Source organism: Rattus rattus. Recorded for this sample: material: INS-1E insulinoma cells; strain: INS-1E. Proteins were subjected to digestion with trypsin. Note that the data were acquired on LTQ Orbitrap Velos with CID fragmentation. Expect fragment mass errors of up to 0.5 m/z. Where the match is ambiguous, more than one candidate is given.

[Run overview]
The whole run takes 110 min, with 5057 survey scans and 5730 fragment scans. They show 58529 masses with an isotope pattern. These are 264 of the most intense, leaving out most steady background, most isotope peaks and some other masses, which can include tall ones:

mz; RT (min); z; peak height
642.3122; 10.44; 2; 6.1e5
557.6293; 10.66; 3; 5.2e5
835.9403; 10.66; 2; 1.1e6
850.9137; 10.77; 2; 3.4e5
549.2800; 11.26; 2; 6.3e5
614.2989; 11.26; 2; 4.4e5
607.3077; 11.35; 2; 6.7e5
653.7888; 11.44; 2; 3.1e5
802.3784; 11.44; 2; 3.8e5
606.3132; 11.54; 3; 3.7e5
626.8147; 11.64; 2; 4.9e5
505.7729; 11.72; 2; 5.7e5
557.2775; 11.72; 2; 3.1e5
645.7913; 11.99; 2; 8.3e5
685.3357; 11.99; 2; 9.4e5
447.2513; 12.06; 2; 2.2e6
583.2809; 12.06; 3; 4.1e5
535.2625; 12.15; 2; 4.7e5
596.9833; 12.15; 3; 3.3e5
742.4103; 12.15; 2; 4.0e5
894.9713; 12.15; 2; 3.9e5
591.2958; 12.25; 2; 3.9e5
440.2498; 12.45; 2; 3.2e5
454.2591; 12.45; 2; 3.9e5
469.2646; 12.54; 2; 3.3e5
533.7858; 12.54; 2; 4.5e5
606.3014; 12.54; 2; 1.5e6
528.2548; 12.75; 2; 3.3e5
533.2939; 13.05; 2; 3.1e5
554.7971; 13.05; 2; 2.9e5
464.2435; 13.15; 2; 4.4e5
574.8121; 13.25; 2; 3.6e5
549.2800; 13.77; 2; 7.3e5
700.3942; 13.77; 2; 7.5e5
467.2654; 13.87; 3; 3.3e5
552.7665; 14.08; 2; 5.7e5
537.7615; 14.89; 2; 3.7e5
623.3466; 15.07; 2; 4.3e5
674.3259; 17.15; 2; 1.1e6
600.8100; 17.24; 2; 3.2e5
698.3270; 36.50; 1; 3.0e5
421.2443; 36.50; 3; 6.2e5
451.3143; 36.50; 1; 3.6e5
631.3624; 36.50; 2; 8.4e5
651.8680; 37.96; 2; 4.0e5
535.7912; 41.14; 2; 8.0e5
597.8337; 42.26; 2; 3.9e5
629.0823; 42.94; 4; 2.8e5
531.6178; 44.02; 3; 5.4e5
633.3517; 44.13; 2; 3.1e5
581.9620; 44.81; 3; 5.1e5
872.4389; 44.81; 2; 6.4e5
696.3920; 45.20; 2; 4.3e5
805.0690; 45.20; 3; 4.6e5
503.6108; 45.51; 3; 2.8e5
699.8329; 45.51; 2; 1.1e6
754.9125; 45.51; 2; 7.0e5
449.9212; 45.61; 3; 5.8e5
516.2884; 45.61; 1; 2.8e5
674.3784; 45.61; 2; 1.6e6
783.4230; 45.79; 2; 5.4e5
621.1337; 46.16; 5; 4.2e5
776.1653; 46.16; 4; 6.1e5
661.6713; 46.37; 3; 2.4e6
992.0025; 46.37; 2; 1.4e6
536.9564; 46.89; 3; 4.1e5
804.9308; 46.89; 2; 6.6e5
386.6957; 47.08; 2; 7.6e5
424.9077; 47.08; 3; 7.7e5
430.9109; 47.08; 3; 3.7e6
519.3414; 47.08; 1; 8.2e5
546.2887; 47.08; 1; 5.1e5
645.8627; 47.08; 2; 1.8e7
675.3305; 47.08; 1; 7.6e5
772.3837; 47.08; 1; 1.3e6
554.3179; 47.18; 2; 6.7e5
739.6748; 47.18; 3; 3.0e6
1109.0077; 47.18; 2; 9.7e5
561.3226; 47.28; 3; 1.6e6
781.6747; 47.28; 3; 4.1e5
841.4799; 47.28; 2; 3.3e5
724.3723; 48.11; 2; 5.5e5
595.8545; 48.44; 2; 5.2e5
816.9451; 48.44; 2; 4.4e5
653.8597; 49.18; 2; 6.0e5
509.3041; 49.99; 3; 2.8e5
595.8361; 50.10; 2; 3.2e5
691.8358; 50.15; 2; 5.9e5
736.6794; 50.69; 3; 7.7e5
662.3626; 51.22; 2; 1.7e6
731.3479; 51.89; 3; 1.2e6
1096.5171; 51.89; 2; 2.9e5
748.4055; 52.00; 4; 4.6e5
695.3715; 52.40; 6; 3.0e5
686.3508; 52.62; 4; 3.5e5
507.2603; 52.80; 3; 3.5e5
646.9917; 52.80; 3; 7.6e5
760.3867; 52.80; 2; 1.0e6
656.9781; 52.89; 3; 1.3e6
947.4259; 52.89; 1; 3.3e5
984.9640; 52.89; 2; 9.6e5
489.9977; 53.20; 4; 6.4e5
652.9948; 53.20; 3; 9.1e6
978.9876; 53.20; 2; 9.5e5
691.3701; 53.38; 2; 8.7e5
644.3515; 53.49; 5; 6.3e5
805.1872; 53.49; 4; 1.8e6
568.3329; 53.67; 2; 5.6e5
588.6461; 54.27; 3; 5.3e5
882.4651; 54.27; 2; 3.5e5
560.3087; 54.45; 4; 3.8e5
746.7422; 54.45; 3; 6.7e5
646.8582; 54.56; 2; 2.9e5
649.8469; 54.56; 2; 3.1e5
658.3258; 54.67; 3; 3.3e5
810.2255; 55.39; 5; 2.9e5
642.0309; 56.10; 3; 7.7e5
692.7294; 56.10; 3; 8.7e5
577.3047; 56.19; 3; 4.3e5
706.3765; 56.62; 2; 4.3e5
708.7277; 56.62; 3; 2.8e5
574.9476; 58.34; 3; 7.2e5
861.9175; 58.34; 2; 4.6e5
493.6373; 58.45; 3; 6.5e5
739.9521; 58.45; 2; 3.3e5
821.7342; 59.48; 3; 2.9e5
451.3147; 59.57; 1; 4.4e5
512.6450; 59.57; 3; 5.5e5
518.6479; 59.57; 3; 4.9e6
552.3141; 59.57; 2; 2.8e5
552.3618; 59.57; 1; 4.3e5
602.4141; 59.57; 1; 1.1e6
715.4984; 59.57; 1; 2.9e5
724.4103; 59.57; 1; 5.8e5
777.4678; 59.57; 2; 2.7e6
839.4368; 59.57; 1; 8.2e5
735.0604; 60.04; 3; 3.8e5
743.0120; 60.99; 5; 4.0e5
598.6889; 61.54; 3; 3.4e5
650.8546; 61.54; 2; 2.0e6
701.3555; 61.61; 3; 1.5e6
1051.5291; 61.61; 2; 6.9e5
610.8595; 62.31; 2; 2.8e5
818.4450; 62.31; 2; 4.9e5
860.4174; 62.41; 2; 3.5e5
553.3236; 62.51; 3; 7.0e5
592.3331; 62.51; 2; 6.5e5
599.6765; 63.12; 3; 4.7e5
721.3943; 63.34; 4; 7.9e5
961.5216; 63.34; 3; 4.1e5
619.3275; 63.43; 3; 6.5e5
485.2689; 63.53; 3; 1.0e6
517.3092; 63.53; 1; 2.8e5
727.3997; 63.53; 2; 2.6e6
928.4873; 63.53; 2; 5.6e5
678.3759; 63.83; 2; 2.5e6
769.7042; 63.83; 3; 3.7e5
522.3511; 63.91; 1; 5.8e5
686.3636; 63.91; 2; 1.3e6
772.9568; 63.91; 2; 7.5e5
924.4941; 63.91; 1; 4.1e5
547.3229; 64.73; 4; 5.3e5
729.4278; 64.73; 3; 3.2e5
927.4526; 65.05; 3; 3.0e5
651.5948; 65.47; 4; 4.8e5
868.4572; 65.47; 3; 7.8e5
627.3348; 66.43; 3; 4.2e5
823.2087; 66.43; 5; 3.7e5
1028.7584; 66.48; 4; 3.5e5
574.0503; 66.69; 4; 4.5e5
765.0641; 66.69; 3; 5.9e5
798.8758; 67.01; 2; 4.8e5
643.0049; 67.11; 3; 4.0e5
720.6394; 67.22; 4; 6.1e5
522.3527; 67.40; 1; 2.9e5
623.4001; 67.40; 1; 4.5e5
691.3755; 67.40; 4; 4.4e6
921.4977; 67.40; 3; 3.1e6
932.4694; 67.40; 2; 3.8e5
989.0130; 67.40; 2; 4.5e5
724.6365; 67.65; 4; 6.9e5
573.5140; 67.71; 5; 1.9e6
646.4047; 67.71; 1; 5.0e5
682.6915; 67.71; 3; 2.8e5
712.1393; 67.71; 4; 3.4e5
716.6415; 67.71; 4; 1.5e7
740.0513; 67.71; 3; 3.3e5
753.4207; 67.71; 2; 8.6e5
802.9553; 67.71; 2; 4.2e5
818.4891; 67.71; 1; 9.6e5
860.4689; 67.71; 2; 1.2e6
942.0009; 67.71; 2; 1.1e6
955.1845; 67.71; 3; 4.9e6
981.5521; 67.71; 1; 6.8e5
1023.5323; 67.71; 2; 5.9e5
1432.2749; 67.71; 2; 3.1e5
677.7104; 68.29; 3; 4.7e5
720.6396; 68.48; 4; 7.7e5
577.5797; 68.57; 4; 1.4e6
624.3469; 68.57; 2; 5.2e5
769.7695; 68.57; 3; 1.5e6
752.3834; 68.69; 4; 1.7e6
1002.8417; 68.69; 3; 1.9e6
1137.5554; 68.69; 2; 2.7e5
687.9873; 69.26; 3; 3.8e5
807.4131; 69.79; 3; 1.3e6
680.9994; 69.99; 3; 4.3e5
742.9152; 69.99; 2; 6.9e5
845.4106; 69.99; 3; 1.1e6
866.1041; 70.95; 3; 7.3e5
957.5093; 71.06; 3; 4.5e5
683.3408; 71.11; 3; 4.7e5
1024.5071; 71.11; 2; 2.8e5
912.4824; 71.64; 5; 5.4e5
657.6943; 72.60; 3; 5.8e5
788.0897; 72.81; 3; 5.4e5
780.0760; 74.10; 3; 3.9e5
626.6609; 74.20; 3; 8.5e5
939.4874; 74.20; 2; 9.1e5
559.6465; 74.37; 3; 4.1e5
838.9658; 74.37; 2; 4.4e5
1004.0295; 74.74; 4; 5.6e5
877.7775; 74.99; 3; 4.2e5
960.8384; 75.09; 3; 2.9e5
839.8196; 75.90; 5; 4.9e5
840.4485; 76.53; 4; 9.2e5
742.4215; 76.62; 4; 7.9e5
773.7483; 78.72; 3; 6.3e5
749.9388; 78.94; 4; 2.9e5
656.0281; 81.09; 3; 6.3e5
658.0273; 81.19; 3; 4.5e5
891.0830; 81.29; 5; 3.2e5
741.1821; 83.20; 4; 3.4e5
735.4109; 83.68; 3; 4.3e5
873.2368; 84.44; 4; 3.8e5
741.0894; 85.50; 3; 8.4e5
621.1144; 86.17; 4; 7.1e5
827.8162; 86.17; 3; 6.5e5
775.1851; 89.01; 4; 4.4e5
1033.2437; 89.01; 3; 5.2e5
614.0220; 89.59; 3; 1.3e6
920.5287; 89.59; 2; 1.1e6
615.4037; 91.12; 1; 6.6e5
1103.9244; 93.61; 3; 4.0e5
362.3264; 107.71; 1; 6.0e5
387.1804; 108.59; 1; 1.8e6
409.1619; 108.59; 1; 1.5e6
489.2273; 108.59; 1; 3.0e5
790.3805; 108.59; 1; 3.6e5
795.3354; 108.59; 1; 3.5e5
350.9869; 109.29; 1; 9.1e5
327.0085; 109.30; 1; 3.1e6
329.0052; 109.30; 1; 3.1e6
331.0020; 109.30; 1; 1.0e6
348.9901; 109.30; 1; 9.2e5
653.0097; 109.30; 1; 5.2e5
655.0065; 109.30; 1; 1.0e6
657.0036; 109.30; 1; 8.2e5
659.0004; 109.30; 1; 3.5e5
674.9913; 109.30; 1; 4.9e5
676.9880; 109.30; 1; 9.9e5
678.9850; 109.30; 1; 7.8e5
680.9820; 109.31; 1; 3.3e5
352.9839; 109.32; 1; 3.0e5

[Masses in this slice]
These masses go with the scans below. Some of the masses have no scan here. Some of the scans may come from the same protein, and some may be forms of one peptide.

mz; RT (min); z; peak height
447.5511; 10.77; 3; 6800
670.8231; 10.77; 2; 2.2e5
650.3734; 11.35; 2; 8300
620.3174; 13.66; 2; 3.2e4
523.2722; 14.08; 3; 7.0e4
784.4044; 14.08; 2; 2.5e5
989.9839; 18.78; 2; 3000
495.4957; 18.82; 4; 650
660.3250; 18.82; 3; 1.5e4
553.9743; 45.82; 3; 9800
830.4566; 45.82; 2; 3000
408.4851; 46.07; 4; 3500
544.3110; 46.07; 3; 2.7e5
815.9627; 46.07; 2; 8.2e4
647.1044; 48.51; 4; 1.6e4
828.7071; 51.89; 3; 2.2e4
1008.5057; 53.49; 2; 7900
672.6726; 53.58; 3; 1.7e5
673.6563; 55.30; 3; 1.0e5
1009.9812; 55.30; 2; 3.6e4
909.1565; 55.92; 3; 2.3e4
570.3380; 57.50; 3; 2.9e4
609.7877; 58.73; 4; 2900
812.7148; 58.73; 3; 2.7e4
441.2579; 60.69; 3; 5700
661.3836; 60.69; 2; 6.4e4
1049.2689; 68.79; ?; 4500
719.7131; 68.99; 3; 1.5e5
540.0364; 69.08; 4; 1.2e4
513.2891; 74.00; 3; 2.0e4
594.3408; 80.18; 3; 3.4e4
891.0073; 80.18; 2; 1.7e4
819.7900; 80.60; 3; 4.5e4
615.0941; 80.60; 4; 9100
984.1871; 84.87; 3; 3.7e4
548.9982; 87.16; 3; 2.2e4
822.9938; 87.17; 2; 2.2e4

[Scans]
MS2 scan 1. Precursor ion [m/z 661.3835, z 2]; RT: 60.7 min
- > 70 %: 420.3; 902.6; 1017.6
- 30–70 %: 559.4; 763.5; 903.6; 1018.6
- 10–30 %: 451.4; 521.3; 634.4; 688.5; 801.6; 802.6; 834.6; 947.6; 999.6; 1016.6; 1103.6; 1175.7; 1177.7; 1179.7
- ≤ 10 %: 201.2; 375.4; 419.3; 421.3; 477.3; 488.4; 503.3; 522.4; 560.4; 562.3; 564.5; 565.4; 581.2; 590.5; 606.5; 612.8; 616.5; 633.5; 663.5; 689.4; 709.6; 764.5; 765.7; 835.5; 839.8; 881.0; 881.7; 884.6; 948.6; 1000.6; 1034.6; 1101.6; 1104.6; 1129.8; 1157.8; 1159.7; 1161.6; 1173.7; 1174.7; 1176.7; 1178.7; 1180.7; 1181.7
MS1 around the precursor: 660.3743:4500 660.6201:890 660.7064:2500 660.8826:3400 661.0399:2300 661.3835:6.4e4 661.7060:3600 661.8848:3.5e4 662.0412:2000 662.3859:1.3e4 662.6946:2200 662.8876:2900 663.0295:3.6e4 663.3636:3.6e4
Assignment: (itraq8)-DTIEALSLR
ID confidence: 0.99
Annotated peaks: y8 (902.6), b1 (420.3), y5 (559.4), y8 13C (903.6), b4 (763.5), y6 (688.5), b5 (834.6), y7 (801.6), b6 (947.6), b7-H2O (1016.6), b3 (634.4), b2 (521.3), y5 13C (560.4), y6 13C (689.4), b2-H2O (503.3), b3-H2O (616.5), b7 (1034.6), b4 13C (764.5), b1 13C (421.3), y8-H2O (884.6), y4 (488.4), y3 (375.4), b8-H2O (1129.8), a3 (606.5), b6 13C (948.6), b5 13C (835.5), b2 13C (522.4)

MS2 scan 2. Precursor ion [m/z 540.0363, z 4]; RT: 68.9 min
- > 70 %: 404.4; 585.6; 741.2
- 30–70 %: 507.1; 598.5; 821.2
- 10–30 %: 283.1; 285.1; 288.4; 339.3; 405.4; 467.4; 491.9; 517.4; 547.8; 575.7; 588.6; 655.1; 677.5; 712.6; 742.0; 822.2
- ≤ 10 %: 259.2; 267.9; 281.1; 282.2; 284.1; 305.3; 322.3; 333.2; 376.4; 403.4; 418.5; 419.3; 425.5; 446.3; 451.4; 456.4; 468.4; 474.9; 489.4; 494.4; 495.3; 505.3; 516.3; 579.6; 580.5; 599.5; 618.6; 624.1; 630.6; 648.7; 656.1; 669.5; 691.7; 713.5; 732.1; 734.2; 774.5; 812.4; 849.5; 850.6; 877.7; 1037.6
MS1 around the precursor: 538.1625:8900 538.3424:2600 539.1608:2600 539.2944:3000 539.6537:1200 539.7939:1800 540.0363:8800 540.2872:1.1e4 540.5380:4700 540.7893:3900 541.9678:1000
Assignment: (itraq8)-VLC(cam)GDLNVAHEEIDLR
ID confidence: 0.99
Annotated peaks: y13++ (741.2), b1 (404.4), y15+++ (585.6), y14++ (821.2), y10++ (598.5), b2 (517.4), y14+++ (547.8), y11++ (655.1), y8++ (491.9), y12++ (712.6), y2 (288.4), b3 (677.5), b1 13C (405.4), b8++ (588.6), y13+++ (494.4), b5 (849.5), y15++ (877.7), y3 (403.4), a2 (489.4), b9++ (624.1), y4 (516.3), b5 13C (850.6), a1 (376.4), y6 (774.5)

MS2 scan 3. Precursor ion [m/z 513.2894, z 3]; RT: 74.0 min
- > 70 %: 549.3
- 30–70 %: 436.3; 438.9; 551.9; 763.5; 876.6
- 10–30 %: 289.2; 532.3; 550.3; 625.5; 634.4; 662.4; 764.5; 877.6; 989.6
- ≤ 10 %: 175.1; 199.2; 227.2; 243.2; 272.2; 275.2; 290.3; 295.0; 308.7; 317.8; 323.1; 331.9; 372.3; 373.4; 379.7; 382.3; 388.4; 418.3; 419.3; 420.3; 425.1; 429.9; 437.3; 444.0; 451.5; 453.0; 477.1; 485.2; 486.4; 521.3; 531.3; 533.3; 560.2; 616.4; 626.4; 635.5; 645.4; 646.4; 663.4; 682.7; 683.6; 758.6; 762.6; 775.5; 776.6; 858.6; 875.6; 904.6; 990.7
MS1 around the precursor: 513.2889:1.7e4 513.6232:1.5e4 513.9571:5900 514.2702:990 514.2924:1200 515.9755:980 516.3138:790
Assignment: (itraq8)-DTLELLLM(ox)NR
ID confidence: 0.99
Annotated peaks: y4 (549.3), b5++ (438.9), b5 (876.6), b4 (763.5), y3 (436.3), b7++ (551.9), b8++ (625.5), y5 (662.4), y4 13C (550.3), y2 (289.2), b5 13C (877.6), b3 (634.4), b6 (989.6), y4-NH3 (532.3), b4 13C (764.5), y6++ (388.4), y5++ (331.9), b4++ (382.3), y3 13C (437.3), y6 (775.5), y5 13C (663.4), b2 (521.3), y3-NH3 (419.3), y7++ (453.0), b6 13C (990.7), y5-NH3 (645.4), y4++ (275.2), y4-H2O (531.3), b6-H2O++ (486.4), y7 (904.6), y2-NH3 (272.2), y4-NH3 13C (533.3), b5-H2O++ (429.9), y6 13C (776.6), b3 13C (635.5), y5-NH3 13C (646.4)

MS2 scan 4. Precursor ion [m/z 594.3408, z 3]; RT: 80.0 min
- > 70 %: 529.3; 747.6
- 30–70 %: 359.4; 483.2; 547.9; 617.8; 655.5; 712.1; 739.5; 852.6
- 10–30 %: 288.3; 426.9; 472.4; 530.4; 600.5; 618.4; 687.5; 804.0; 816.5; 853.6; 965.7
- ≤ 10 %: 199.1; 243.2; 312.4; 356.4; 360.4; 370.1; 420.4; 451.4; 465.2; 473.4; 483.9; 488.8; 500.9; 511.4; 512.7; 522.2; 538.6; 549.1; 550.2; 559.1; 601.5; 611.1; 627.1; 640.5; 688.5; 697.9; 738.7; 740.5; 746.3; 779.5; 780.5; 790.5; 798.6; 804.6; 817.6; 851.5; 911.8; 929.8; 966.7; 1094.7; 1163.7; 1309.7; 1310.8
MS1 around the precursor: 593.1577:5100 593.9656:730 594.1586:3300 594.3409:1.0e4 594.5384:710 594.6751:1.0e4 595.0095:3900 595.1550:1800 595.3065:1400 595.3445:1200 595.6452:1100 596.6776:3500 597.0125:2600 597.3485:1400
Assignment: (itraq8)-DYGVLLESAGIALR
ID confidence: 0.99
Annotated peaks: y5 (529.3), b12++ (747.6), b10++ (655.5), b9-H2O++ (617.8), b5 (852.6), b11++ (712.1), b7++ (547.9), b4 (739.5), y3 (359.4), y2 (288.3), y7 (687.5), y5 13C (530.4), b5++ (426.9), y8 (816.5), y4 (472.4), y6 (600.5), b6 (965.7), b5 13C (853.6), b13++ (804.0), b9++ (627.1), b3 (640.5), b4 13C (740.5), b10 (1309.7), b1 (420.4), y8 13C (817.6), y7 13C (688.5), y4 13C (473.4), b6 13C (966.7), b7 (1094.7), y3 13C (360.4), y5-H2O (511.4), b10 13C (1310.8), y6 13C (601.5), b8-H2O (1163.7)

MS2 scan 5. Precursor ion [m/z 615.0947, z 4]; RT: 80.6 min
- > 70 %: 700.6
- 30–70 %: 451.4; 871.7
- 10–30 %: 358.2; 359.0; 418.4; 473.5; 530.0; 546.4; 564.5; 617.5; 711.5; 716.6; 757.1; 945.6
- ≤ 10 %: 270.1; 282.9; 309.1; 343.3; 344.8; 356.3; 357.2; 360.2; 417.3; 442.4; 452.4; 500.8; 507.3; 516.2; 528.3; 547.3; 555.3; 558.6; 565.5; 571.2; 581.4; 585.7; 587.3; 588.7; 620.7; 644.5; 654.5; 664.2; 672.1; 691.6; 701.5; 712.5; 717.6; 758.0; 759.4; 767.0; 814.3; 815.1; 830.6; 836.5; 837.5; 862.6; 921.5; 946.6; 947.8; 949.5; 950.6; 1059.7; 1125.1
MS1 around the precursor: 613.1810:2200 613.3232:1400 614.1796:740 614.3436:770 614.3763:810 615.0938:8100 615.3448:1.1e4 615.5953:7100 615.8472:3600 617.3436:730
Assignment: (itraq8)-IQAVNDIGDGPFSQFIK(itraq8)
ID confidence: 0.99
Annotated peaks: y10++ (700.6), y1 (451.4), y13++ (871.7), y2 (564.5), b7++ (530.0), b6 (945.6), b4 (716.6), y11++ (757.1), b1 (418.4), b2 (546.4), b4++ (359.0), b6++ (473.5), y3 (711.5), b3 (617.5), b15++ or y15-H2O++ (947.8), y10-H2O++ (691.6), b8++ (558.6), y9++ (672.1), b6 13C (946.6), y2 13C (565.5), b2 13C (547.3), b4 13C (717.6), y3++ (356.3), b10++ (644.5), b5 (830.6), y3 13C (712.5), y1 13C (452.4)

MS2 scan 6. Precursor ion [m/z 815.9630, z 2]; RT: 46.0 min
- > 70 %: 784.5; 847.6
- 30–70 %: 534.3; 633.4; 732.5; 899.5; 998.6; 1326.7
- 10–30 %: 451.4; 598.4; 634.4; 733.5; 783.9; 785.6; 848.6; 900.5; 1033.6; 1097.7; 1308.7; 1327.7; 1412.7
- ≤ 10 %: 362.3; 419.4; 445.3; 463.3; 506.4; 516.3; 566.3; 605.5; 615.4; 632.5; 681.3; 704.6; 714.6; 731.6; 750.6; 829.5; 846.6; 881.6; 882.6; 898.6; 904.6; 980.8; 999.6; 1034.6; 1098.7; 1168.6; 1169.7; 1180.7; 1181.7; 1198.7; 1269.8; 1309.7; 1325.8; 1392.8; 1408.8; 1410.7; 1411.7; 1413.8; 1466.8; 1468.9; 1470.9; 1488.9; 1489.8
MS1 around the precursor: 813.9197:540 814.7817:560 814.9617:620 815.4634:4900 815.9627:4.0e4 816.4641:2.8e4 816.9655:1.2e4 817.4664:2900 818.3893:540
Assignment: (itraq8)-GTAVVN(deam)GEFK(itraq8)
ID confidence: 0.98
Annotated peaks: b6 (847.6), y4 (784.5), y5 (899.5), b4 (633.4), b5 (732.5), y6 (998.6), b3 (534.3), y4 13C (785.6), b6 13C (848.6), y2 (598.4), y5 13C (900.5), b5 13C (733.5), b8 (1033.6), y7 (1097.7), y1 (451.4), b4 13C (634.4), y6 13C (999.6), a4 (605.5), b1 (362.3), y8 (1168.6), b9 (1180.7), b3-H2O (516.3), b2 (463.3), b6-H2O (829.5), y5-H2O (881.6), b2-H2O (445.3), b7 (904.6), y9 (1269.8), a5 (704.6), b9 13C (1181.7), b8 13C (1034.6), b4-H2O (615.4), y7 13C (1098.7), a3 (506.4), b5-H2O (714.6), y8 13C (1169.7)

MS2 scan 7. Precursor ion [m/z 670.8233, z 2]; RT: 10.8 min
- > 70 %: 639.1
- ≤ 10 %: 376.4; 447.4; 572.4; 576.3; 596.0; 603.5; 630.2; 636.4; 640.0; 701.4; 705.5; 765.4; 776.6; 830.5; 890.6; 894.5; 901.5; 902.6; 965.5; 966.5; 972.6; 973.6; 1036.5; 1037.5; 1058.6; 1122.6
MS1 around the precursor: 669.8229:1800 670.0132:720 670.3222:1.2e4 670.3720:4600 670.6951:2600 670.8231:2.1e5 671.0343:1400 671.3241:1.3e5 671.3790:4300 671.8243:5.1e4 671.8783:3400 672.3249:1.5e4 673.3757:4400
Assignment: (itraq8)-AAEEANM(ox)ER
ID confidence: 0.90
Annotated peaks: b1 (376.4), y8 (965.5), b3 (576.3), b4 (705.5), y5 (636.4), b2 (447.4), y6 (765.4), y8 13C (966.5), b6 (890.6), b5 (776.6)

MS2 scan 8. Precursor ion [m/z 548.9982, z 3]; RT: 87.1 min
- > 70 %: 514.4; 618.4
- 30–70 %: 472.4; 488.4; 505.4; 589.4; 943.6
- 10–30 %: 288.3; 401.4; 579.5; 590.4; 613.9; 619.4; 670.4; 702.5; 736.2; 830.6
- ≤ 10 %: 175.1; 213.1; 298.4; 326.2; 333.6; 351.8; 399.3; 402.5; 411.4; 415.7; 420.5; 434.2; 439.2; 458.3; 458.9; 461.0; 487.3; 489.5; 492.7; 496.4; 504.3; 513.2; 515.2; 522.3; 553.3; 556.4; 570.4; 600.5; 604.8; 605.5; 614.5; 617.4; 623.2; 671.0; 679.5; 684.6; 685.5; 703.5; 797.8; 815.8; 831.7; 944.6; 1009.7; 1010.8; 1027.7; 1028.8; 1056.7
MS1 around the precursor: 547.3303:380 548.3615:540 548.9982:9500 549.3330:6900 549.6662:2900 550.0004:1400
Assignment: (itraq8)-EALPDILTSIIR
ID confidence: 0.99
Annotated peaks: y9++ (514.4), b3 (618.4), b2 (505.4), y5 (589.4), b6++ (472.4), y4 (488.4), b6 (943.6), b8++ (579.5), y6 (702.5), b5 (830.6), b10-H2O++ (670.4), b9-H2O++ (613.9), y3 (401.4), y5 13C (590.4), b11++ (736.2), b3 13C (619.4), y2 (288.3), b8-H2O++ (570.4), b6 13C (944.6), y9 (1027.7), b1 (434.2), b10++ (679.5), y6 13C (703.5), y7-H2O++ (399.3), y1 (175.1), y9 13C (1028.8), y6++ (351.8), y4 13C (489.5), b5 13C (831.7), y3 13C (402.5), b7 (1056.7)

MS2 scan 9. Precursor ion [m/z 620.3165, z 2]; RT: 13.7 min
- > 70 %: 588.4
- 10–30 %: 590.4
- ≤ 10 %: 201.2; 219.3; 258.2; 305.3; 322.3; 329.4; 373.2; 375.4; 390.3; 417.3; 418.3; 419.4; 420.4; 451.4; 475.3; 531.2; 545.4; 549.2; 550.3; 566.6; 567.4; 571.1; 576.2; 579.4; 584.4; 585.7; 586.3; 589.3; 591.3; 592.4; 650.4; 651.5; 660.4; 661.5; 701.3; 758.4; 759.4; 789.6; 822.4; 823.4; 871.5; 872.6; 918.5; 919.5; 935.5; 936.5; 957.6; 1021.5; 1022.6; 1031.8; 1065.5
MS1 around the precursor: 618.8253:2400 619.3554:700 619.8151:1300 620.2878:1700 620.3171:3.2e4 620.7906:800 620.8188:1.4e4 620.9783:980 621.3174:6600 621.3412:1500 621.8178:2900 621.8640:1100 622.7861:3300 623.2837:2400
Assignment: (itraq8)-LGDAQEM(ox)R
ID confidence: 0.99
Annotated peaks: b3 (590.4), y5 (650.4), y7 (822.4), b6 (918.5), b1 (418.3), b6 13C (919.5), y4 (579.4), b3 13C (591.3), y2 (322.3), y5 13C (651.5), b5 (789.6), y3 (451.4), a1 (390.3), y7 13C (823.4), b1 13C (419.4)

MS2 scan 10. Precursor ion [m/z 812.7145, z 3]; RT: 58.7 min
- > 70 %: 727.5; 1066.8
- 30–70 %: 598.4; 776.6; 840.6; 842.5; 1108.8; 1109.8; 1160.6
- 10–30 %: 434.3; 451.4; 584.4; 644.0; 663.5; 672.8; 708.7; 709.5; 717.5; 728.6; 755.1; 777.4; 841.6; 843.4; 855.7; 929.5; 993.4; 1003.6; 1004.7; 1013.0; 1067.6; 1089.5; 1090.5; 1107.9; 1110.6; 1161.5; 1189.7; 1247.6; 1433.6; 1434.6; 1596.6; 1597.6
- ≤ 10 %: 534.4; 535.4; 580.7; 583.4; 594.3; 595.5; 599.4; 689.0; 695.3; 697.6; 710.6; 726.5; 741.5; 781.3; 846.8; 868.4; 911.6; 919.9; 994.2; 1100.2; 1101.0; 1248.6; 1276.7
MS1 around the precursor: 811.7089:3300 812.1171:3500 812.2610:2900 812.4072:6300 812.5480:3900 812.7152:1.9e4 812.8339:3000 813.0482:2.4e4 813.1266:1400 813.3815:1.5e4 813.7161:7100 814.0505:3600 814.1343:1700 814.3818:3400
Assignment: (itraq8)-EC(cam)TFSC(cam)ASGEYLEM(ox)K(itraq8)
ID confidence: 0.99
Annotated peaks: y3 (727.5), b4 (842.5), y2 (598.4), y4 (840.6), b7 (1160.6), y1 (451.4), y5 (1003.6), b10 (1433.6), b10++ (717.5), b5 (929.5), y3 13C (728.6), y4 13C (841.6), b12++ (855.7), b8 (1247.6), y3-H2O (709.5), b7 13C (1161.5), b9-H2O++ (644.0), b1 (434.3), b6 (1089.5), b10 13C (1434.6), b6 13C (1090.5), b11 (1596.6), b11 13C (1597.6), b4 13C (843.4), y7 (1189.7), y5 13C (1004.7), b13++ (919.9), b7++ (580.7), b3 (695.3), y2 13C (599.4), b2 (594.3), b8 13C (1248.6), y8 (1276.7), y3-H2O 13C (710.6)

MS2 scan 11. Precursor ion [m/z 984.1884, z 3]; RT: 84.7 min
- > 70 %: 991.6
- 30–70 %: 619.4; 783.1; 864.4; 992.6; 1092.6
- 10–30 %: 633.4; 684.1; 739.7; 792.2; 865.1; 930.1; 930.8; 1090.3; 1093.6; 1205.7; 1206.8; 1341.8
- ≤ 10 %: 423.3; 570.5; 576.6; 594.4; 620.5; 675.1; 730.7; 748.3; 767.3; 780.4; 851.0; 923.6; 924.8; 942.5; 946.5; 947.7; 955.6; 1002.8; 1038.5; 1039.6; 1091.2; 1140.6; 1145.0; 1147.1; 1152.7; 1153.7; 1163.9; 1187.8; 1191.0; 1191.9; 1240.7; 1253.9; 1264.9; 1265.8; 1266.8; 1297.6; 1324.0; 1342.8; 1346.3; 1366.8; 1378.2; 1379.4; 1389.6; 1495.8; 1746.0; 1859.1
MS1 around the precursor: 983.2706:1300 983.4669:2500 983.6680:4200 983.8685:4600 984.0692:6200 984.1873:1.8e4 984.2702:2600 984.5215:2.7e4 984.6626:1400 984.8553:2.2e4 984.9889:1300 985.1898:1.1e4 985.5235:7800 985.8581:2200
Assignment: (itraq8)-NAEPPPELLTESYITPNPIFFTR
ID confidence: 0.99
Annotated peaks: y8 (991.6), y9 (1092.6), y8 13C (992.6), b3 (619.4), b12-H2O++ (783.1), b13-H2O++ (864.4), y10 (1205.7), b14++ (930.1), b11-H2O++ (739.7), b10++ (684.1), y9 13C (1093.6), y10 13C (1206.8), b12++ (792.2), b9++ (633.4), b9 (1265.8), y6 (780.4), b20++ (1264.9), b8 (1152.7), b7 (1039.6), b8 13C (1153.7), y4 (570.5), y3 (423.3), b3 13C (620.5), b14 (1859.1), b11 (1495.8), b13 (1746.0), b10 (1366.8)

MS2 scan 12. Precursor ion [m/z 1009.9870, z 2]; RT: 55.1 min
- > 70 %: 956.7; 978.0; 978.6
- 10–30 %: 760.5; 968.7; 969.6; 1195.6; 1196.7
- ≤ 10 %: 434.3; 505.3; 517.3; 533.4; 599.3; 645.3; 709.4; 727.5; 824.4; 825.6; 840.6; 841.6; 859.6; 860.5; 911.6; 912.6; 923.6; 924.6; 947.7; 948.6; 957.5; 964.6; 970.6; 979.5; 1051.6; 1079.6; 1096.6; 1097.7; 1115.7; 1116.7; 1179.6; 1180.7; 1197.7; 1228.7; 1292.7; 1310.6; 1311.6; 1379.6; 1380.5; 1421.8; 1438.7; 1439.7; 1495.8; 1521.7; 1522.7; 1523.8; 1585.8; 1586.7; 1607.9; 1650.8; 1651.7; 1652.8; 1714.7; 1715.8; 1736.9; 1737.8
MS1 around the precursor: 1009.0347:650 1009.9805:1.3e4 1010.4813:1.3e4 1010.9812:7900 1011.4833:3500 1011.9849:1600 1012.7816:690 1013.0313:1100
Assignment: (itraq8)-EM(ox)QDVQGALQC(cam)YTR
ID confidence: 0.90
Annotated peaks: y10 (1195.6), y8 (968.7), y10 13C (1196.7), b1 (434.3), b4 (824.4), y9 (1096.6), y6 (840.6), y4 (599.3), y5 (727.5), y9 13C (1097.7), y7 (911.6), y11 (1310.6), b8 (1179.6), y12 (1438.7), b5 (923.6), y13 (1585.8), y11 13C (1311.6), b6 (1051.6), b8 13C (1180.7), y9-NH3 (1079.6), b4 13C (825.6), y6 13C (841.6), y12 13C (1439.7), b5 13C (924.6), y13 13C (1586.7), y7 13C (912.6)

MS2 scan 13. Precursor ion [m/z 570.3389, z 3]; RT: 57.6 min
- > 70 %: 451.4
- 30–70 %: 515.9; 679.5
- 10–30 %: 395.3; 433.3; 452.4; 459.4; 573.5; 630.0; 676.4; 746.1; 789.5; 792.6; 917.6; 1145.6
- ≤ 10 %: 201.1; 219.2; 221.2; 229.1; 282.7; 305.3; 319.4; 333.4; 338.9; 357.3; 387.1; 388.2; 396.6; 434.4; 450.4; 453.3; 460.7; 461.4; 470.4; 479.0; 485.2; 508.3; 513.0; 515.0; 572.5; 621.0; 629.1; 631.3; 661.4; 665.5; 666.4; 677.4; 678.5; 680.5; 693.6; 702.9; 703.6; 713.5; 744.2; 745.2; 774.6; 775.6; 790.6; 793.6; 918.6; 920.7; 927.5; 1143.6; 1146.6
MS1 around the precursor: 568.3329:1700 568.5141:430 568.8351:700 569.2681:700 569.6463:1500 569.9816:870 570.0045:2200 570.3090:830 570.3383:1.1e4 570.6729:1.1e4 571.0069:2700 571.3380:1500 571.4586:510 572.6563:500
Assignment: (itraq8)-QQDLQLDLK(itraq8)
ID confidence: 0.99
Annotated peaks: y1 (451.4), b6++ (515.9), y3 (679.5), b7++ (573.5), b5 (917.6), b5++ (459.4), b3 (676.4), y1 13C (452.4), b1 (433.3), b8++ or y8-H2O++ (630.0), b4++ (395.3), y4 (792.6), b4 (789.5), b7 (1145.6), b3++ (338.9), b5-H2O++ (450.4), y3 13C (680.5), b5 13C (918.6), y5 (920.7), b7 13C (1146.6), y3-H2O (661.4), y2++ (282.7), b4 13C (790.6), y4 13C (793.6), y4-H2O (774.6), b3 13C (677.4)

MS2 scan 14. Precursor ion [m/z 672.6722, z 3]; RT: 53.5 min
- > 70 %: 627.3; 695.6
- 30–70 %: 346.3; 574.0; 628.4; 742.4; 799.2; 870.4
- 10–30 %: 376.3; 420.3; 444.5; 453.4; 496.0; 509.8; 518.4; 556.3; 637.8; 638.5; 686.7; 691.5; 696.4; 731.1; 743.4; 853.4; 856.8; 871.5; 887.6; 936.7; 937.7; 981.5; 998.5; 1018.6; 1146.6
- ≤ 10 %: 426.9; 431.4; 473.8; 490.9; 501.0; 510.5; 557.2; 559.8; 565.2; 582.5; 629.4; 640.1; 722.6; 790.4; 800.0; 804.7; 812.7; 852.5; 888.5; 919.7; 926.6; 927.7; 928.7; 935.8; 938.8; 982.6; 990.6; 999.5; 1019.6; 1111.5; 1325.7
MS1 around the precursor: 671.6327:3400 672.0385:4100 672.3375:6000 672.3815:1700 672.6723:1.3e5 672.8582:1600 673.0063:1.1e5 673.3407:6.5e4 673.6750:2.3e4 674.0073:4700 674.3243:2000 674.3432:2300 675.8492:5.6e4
Assignment: (itraq8)-DRDITLQQDAYW(diox)R
ID confidence: 0.85
Annotated peaks: y4 (627.3), b9++ (695.6), b7++ (574.0), y5 (742.4), y6 (870.4), b3++ (346.3), y4 13C (628.4), y12++ (799.2), b1 (420.3), b10++ (731.1), y3 (556.3), y6 13C (871.5), b6 (1018.6), y5 13C (743.4), y6-NH3 (853.4), y2-NH3 (376.3), b8++ (637.8), b5-H2O (887.6), y7-NH3 (981.5), y7 (998.5), b6++ (509.8), b5++ (453.4), b3 (691.5), b7 (1146.6), y7-H2O++ (490.9), y7 13C (999.5), b11++ (812.7), b6 13C (1019.6), b4 (804.7), y3 13C (557.2), y10 (1325.7), y7-NH3 13C (982.6), b6-H2O++ (501.0), y8 (1111.5), y6-H2O (852.5), y6-H2O++ (426.9)

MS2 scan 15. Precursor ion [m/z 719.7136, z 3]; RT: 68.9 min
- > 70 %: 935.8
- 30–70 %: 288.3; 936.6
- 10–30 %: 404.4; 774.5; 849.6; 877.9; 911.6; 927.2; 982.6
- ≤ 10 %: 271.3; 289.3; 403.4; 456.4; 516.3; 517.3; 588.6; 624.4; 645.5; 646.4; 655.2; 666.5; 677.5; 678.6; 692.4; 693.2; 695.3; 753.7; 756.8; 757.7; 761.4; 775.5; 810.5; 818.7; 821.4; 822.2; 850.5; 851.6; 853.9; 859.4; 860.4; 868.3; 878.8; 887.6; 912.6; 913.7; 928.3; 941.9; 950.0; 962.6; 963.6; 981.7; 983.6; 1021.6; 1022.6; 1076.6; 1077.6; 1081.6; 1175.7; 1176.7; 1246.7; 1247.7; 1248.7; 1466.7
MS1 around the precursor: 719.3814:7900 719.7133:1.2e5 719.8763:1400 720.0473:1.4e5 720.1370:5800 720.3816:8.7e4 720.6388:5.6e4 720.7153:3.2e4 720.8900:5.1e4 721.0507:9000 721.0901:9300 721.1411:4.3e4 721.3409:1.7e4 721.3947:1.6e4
The same neutral mass as scan 2, at another charge and at about the same time. Shared peaks include that scan's b2, b3, b5, b8++, y2, y3, y6 and y11++.
Assignment: (itraq8)-VLC(cam)GDLNVAHEEIDLR
ID confidence: 0.99
Annotated peaks: b14++ (935.8), y2 (288.3), y7 (911.6), b5 (849.6), y8 (982.6), b1 (404.4), y6 (774.5), y15++ or b13++ (877.9), b9 (1246.7), b7 (1076.6), y7 13C (912.6), y11++ (655.2), b8++ (588.6), b5 13C (850.5), y8 13C (983.6), b2 (517.3), b8 (1175.7), y5 (645.5), b7 13C (1077.6), b9 13C (1247.7), y6 13C (775.5), b6 (962.6), b10++ (692.4), y7++ (456.4), b3 (677.5), b8 13C (1176.7), y2-NH3 (271.3), y3 (403.4), y9 (1081.6), b6 13C (963.6)

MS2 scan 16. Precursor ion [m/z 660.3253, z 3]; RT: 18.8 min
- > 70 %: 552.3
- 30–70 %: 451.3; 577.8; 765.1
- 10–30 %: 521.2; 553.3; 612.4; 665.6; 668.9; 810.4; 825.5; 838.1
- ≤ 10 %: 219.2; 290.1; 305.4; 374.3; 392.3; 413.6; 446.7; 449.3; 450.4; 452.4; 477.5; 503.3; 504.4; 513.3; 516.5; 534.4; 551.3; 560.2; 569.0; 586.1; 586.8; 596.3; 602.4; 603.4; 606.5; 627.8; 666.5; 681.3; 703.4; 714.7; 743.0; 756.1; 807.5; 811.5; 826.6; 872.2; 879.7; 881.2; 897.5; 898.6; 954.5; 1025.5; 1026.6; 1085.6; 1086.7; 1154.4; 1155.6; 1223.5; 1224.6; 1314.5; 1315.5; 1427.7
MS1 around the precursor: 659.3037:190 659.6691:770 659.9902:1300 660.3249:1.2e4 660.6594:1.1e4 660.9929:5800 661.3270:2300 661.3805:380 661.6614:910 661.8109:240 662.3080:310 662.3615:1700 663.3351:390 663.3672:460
Assignment: (itraq8)-SEC(cam)ESQEC(cam)ITK(itraq8)
ID confidence: 0.99
Annotated peaks: y2 (552.3), b10++ (765.1), y1 (451.3), b7++ (577.8), y4 (825.5), b4 (810.4), b2 (521.2), y3 (665.6), y2 13C (553.3), b9++ (714.7), b6 (1025.5), b5 (897.5), b7 (1154.4), y1 13C (452.4), b7 13C (1155.6), b8 (1314.5), b6++ (513.3), y5 (954.5), b3 (681.3), b9 (1427.7), b1 (392.3), b2-H2O (503.3), b5 13C (898.6), b4 13C (811.5), y4 13C (826.6), b6 13C (1026.6), b5++ (449.3), y4-H2O (807.5), b8 13C (1315.5), y2-H2O (534.4), y3 13C (666.5)

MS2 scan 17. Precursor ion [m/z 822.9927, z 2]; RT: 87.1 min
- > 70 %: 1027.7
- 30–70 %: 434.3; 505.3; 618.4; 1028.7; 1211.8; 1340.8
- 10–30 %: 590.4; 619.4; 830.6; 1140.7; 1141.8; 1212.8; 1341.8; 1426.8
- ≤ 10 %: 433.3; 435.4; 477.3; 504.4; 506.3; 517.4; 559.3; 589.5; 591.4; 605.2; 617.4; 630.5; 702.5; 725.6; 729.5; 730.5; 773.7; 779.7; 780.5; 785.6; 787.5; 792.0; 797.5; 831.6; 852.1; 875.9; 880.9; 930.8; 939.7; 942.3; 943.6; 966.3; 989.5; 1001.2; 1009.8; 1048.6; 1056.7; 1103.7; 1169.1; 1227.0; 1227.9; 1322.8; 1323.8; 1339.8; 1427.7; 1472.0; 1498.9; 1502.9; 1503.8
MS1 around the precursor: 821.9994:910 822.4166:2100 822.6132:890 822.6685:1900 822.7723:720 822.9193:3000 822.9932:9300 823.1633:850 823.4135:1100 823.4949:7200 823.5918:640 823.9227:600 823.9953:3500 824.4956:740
The same neutral mass as scan 8, at another charge and at about the same time. Shared peaks include scan 8's b2, b3, b5, b6, b7, y5, y6 and y9.
Assignment: (itraq8)-EALPDILTSIIR
ID confidence: 0.99
Annotated peaks: y9 (1027.7), b3 (618.4), y9 13C (1028.7), b2 (505.3), b1 (434.3), y11 (1211.8), y10 (1140.7), y11 13C (1212.8), a3 (590.4), b5 (830.6), b3 13C (619.4), y10 13C (1141.8), y6 (702.5), b6 (943.6), y5 (589.5), b2 13C (506.3), b5 13C (831.6), a2 (477.3), y7-H2O (797.5), b1 13C (435.4), b7 (1056.7), b10-H2O (1339.8)

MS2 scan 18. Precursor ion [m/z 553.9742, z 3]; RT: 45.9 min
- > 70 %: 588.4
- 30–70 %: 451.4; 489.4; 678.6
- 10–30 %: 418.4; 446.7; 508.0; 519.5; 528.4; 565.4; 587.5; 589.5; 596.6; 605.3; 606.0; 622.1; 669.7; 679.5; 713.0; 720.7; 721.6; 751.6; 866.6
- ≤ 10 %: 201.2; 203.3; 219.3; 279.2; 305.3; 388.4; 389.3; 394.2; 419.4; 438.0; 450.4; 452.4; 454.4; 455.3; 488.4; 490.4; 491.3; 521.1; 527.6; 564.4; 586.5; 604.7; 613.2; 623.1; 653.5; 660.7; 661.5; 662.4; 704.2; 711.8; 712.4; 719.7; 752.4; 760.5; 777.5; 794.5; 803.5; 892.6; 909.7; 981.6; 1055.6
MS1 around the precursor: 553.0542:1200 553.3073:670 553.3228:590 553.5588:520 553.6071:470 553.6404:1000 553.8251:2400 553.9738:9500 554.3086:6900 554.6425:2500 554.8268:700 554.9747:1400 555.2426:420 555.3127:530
Assignment: (itraq8)-IAVYDDNNK(itraq8)
ID confidence: 0.99
Annotated peaks: b3 (588.4), y1 (451.4), b2 (489.4), b1 (418.4), b8++ (605.3), b4 (751.6), y2 (565.4), b3 13C (589.5), b5 (866.6), b8-H2O++ (596.6), y8++ (622.1), b4 13C (752.4), b2 13C (490.4), b6 (981.6), y5++ (455.3), y3-NH3 (662.4), y4 (794.5), y1 13C (452.4), y7++ (586.5), y4-NH3 (777.5), b1 13C (419.4)

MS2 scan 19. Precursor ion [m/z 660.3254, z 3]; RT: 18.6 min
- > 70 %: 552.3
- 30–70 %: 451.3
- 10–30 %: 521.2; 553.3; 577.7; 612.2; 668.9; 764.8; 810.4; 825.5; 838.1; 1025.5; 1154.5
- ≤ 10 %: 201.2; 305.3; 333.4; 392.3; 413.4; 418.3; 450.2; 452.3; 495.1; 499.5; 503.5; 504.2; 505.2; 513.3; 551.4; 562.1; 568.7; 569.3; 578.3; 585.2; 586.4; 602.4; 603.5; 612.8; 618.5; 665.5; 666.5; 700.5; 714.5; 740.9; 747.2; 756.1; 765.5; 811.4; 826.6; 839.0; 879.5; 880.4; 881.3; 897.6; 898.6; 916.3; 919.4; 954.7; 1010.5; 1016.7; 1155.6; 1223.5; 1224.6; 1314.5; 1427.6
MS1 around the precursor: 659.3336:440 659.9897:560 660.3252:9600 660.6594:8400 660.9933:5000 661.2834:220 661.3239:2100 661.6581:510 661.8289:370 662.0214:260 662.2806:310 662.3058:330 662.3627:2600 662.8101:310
The same precursor as scan 16 and at about the same time. The peaks in common include that scan's b9, b9++, b10++, y1, y2, y3, y4 and y5.
Assignment: (itraq8)-SEC(cam)ESQEC(cam)ITK(itraq8)
ID confidence: 0.99
Annotated peaks: y2 (552.3), y1 (451.3), b7++ (577.7), b10++ (764.8), b4 (810.4), y2 13C (553.3), y4 (825.5), b6 (1025.5), b2 (521.2), b7 (1154.5), y3 (665.5), b9++ (714.5), b8 (1314.5), b5-H2O (879.5), y4++ (413.4), b4 13C (811.4), y3 13C (666.5), b1 (392.3), y3++ (333.4), y5 (954.7), y4 13C (826.6), b7 13C (1155.6), b9 (1427.6), y1 13C (452.3)

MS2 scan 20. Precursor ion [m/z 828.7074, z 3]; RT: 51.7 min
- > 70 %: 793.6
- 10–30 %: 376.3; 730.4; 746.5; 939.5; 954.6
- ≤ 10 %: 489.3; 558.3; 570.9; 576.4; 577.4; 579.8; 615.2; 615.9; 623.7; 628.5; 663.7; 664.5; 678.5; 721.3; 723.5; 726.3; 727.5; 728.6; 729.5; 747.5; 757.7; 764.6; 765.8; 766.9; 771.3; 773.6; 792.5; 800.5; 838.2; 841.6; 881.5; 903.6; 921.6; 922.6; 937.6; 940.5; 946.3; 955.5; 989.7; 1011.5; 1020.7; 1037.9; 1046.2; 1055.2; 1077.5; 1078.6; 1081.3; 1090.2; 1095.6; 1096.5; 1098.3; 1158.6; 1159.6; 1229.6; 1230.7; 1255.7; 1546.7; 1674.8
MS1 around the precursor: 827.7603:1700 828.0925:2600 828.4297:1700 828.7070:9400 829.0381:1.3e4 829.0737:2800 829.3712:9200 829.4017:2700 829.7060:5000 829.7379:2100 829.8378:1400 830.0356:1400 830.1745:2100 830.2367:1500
Assignment: (itraq8)-NGSYDIGM(ox)AC(cam)GVESM(ox)SLSNR
ID confidence: 0.99
Annotated peaks: y8 (939.5), b6 (954.6), y3 (376.3), b6 13C (955.5), y10 (1095.6), y5 (576.4), b8++ (579.8), b9 (1229.6), y8 13C (940.5), b12++ (773.6), b5 (841.6), y6 (723.5), b8 (1158.6), y11++ (628.5), b17++ (1055.2), b7 (1011.5), b8 13C (1159.6), y10 13C (1096.5), y7-H2O (792.5), y4 (489.3), b4 (726.3), b6-NH3 (937.6), y11 (1255.7), b9 13C (1230.7), y5 13C (577.4), b14++ (881.5), y5-H2O (558.3), b12-H2O++ (764.6), y10-NH3 (1078.6), b13 (1674.8), y10-H2O (1077.5)

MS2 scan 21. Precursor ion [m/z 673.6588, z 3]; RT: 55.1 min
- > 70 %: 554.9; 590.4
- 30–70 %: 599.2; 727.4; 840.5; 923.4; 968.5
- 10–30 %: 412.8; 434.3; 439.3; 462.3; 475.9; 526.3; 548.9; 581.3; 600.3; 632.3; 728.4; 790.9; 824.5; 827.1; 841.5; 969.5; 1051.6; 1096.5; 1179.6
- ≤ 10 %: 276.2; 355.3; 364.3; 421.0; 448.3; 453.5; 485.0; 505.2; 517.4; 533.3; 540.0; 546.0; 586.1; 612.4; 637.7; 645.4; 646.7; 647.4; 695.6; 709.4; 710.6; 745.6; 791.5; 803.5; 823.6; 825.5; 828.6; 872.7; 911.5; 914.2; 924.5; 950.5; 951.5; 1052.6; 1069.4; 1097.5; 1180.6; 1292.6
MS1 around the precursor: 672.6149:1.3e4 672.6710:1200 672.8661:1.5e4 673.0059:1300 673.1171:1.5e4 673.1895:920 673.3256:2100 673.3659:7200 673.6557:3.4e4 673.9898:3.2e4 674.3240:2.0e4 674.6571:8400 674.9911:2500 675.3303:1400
The same neutral mass as scan 12, in a different charge state and at about the same time. Shared peaks include that scan's b6, b8, y4, y5, y6, y7, y8 and y9.
Assignment: (itraq8)-EM(ox)QDVQGALQC(cam)YTR
ID confidence: 0.99
Annotated peaks: b7++ (554.9), b8++ (590.4), y5 (727.4), y4 (599.2), b13++ or b5 (923.4), y6 (840.5), y8 (968.5), b4 (824.5), y9++ (548.9), b5++ (462.3), y5 13C (728.4), b2 or y4-H2O (581.3), y9 (1096.5), b4++ (412.8), y8 13C (969.5), y3 (439.3), b8 (1179.6), b6 (1051.6), y6 13C (841.5), b11++ (790.9), y8-H2O++ (475.9), y4 13C (600.3), b6++ (526.3), b1 (434.3), y9-H2O++ (540.0), b9++ or y11-H2O++ (646.7), y7 (911.5), b4 13C (825.5), y9 13C (1097.5), y8++ (485.0), y2 (276.2), b7-H2O++ (546.0), b8 13C (1180.6), b12++ (872.7), y8-NH3 (951.5), y8-H2O (950.5), b6 13C (1052.6), y5++ (364.3)

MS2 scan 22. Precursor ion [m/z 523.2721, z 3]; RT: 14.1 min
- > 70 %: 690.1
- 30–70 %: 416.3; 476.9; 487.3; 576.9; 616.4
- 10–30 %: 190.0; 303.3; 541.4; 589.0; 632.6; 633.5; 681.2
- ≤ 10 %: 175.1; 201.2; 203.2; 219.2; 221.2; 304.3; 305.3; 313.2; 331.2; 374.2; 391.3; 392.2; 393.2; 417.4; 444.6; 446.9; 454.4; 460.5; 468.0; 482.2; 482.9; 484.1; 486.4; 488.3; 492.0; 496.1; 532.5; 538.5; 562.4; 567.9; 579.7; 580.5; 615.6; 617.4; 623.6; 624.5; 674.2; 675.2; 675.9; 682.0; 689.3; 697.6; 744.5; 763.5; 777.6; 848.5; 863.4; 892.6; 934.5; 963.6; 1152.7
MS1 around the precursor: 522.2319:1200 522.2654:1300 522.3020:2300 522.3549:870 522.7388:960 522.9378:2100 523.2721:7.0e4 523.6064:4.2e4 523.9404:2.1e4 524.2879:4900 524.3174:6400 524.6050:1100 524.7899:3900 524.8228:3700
Assignment: (ac)-M(ox)DSQK(itraq8)EALQR
ID confidence: 0.99
Annotated peaks: y9++ (690.1), b5++ (476.9), b7++ (576.9), y5 (616.4), y4 (487.3), y3 (416.3), y8++ (632.6), b6++ (541.4), y2 (303.3), b1 (190.0), y7++ (589.0), y9-H2O++ (681.2), b2 (305.3), b3 (392.2), y5 13C (617.4), b9++ (697.6), y4 13C (488.3), y3 13C (417.4), y1 (175.1), b5-H2O (934.5), b7 (1152.7), b3 13C (393.2)

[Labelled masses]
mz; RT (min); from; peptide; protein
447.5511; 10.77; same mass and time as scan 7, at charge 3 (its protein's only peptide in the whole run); (itraq8)-AAEEANM(ox)ER; Lima1 (rests on one peptide)
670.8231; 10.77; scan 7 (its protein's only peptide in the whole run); (itraq8)-AAEEANM(ox)ER; Lima1 (rests on one peptide)
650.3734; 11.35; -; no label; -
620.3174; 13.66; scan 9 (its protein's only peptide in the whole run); (itraq8)-LGDAQEM(ox)R; Vat1l (rests on one peptide)
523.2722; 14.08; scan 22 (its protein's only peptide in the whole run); (ac)-M(ox)DSQK(itraq8)EALQR; Fsd1l (rests on one peptide)
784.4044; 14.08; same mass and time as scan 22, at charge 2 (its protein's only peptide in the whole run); (ac)-M(ox)DSQK(itraq8)EALQR; Fsd1l (rests on one peptide)
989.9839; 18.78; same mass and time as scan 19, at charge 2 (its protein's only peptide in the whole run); (itraq8)-SEC(cam)ESQEC(cam)ITK(itraq8); Lancl2 (rests on one peptide)
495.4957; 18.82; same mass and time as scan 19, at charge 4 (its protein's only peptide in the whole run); (itraq8)-SEC(cam)ESQEC(cam)ITK(itraq8); Lancl2 (rests on one peptide)
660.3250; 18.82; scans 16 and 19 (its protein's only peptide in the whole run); (itraq8)-SEC(cam)ESQEC(cam)ITK(itraq8); Lancl2 (rests on one peptide)
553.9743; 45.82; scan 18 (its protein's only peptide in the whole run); (itraq8)-IAVYDDNNK(itraq8); Plcb4 (rests on one peptide)
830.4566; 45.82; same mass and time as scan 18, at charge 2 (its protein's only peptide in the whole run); (itraq8)-IAVYDDNNK(itraq8); Plcb4 (rests on one peptide)
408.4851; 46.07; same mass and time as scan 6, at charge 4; (itraq8)-GTAVVN(deam)GEFK(itraq8); Prdx3
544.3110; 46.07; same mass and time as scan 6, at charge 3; (itraq8)-GTAVVN(deam)GEFK(itraq8); Prdx3
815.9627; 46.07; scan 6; (itraq8)-GTAVVN(deam)GEFK(itraq8); Prdx3
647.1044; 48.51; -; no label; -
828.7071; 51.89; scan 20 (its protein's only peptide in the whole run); (itraq8)-NGSYDIGM(ox)AC(cam)GVESM(ox)SLSNR; Acaa1a (rests on one peptide)
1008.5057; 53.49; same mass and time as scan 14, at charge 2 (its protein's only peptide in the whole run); (itraq8)-DRDITLQQDAYW(diox)R; Map1a (rests on one peptide)
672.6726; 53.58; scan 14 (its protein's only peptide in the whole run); (itraq8)-DRDITLQQDAYW(diox)R; Map1a (rests on one peptide)
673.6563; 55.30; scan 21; (itraq8)-EM(ox)QDVQGALQC(cam)YTR; Ogt
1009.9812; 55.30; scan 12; (itraq8)-EM(ox)QDVQGALQC(cam)YTR; Ogt
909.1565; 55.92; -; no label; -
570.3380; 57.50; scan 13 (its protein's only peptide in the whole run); (itraq8)-QQDLQLDLK(itraq8); Wdr81 (rests on one peptide)
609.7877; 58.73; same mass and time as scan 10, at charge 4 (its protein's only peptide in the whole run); (itraq8)-EC(cam)TFSC(cam)ASGEYLEM(ox)K(itraq8); Elapor2 (rests on one peptide)
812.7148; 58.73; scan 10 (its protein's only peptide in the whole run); (itraq8)-EC(cam)TFSC(cam)ASGEYLEM(ox)K(itraq8); Elapor2 (rests on one peptide)
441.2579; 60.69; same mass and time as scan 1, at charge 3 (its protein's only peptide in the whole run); (itraq8)-DTIEALSLR; Thnsl2 (rests on one peptide)
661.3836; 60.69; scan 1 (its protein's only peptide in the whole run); (itraq8)-DTIEALSLR; Thnsl2 (rests on one peptide)
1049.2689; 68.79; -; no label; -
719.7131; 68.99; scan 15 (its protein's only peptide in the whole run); (itraq8)-VLC(cam)GDLNVAHEEIDLR; Apex1 (rests on one peptide)
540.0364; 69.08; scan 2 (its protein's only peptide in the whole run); (itraq8)-VLC(cam)GDLNVAHEEIDLR; Apex1 (rests on one peptide)
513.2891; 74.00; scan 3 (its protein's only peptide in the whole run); (itraq8)-DTLELLLM(ox)NR; Ankrd49 (rests on one peptide)
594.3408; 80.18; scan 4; (itraq8)-DYGVLLESAGIALR; Prdx3
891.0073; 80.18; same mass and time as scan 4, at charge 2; (itraq8)-DYGVLLESAGIALR; Prdx3
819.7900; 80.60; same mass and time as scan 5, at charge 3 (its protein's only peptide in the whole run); (itraq8)-IQAVNDIGDGPFSQFIK(itraq8); Fndc3b (rests on one peptide)
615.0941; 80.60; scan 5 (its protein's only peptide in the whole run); (itraq8)-IQAVNDIGDGPFSQFIK(itraq8); Fndc3b (rests on one peptide)
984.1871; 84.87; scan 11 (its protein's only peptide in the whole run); (itraq8)-NAEPPPELLTESYITPNPIFFTR; Suox (rests on one peptide)
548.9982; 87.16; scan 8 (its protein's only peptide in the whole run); (itraq8)-EALPDILTSIIR; Lonp2 (rests on one peptide)
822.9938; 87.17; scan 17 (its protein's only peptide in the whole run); (itraq8)-EALPDILTSIIR; Lonp2 (rests on one peptide)

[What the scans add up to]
- Scans 4 and 6: 2 peptides of Thioredoxin-dependent peroxide reductase, mitochondrial (Prdx3, Q9Z0V6, Rattus norvegicus). These scans cover residues 75-84 and 172-185 of its 257 residues.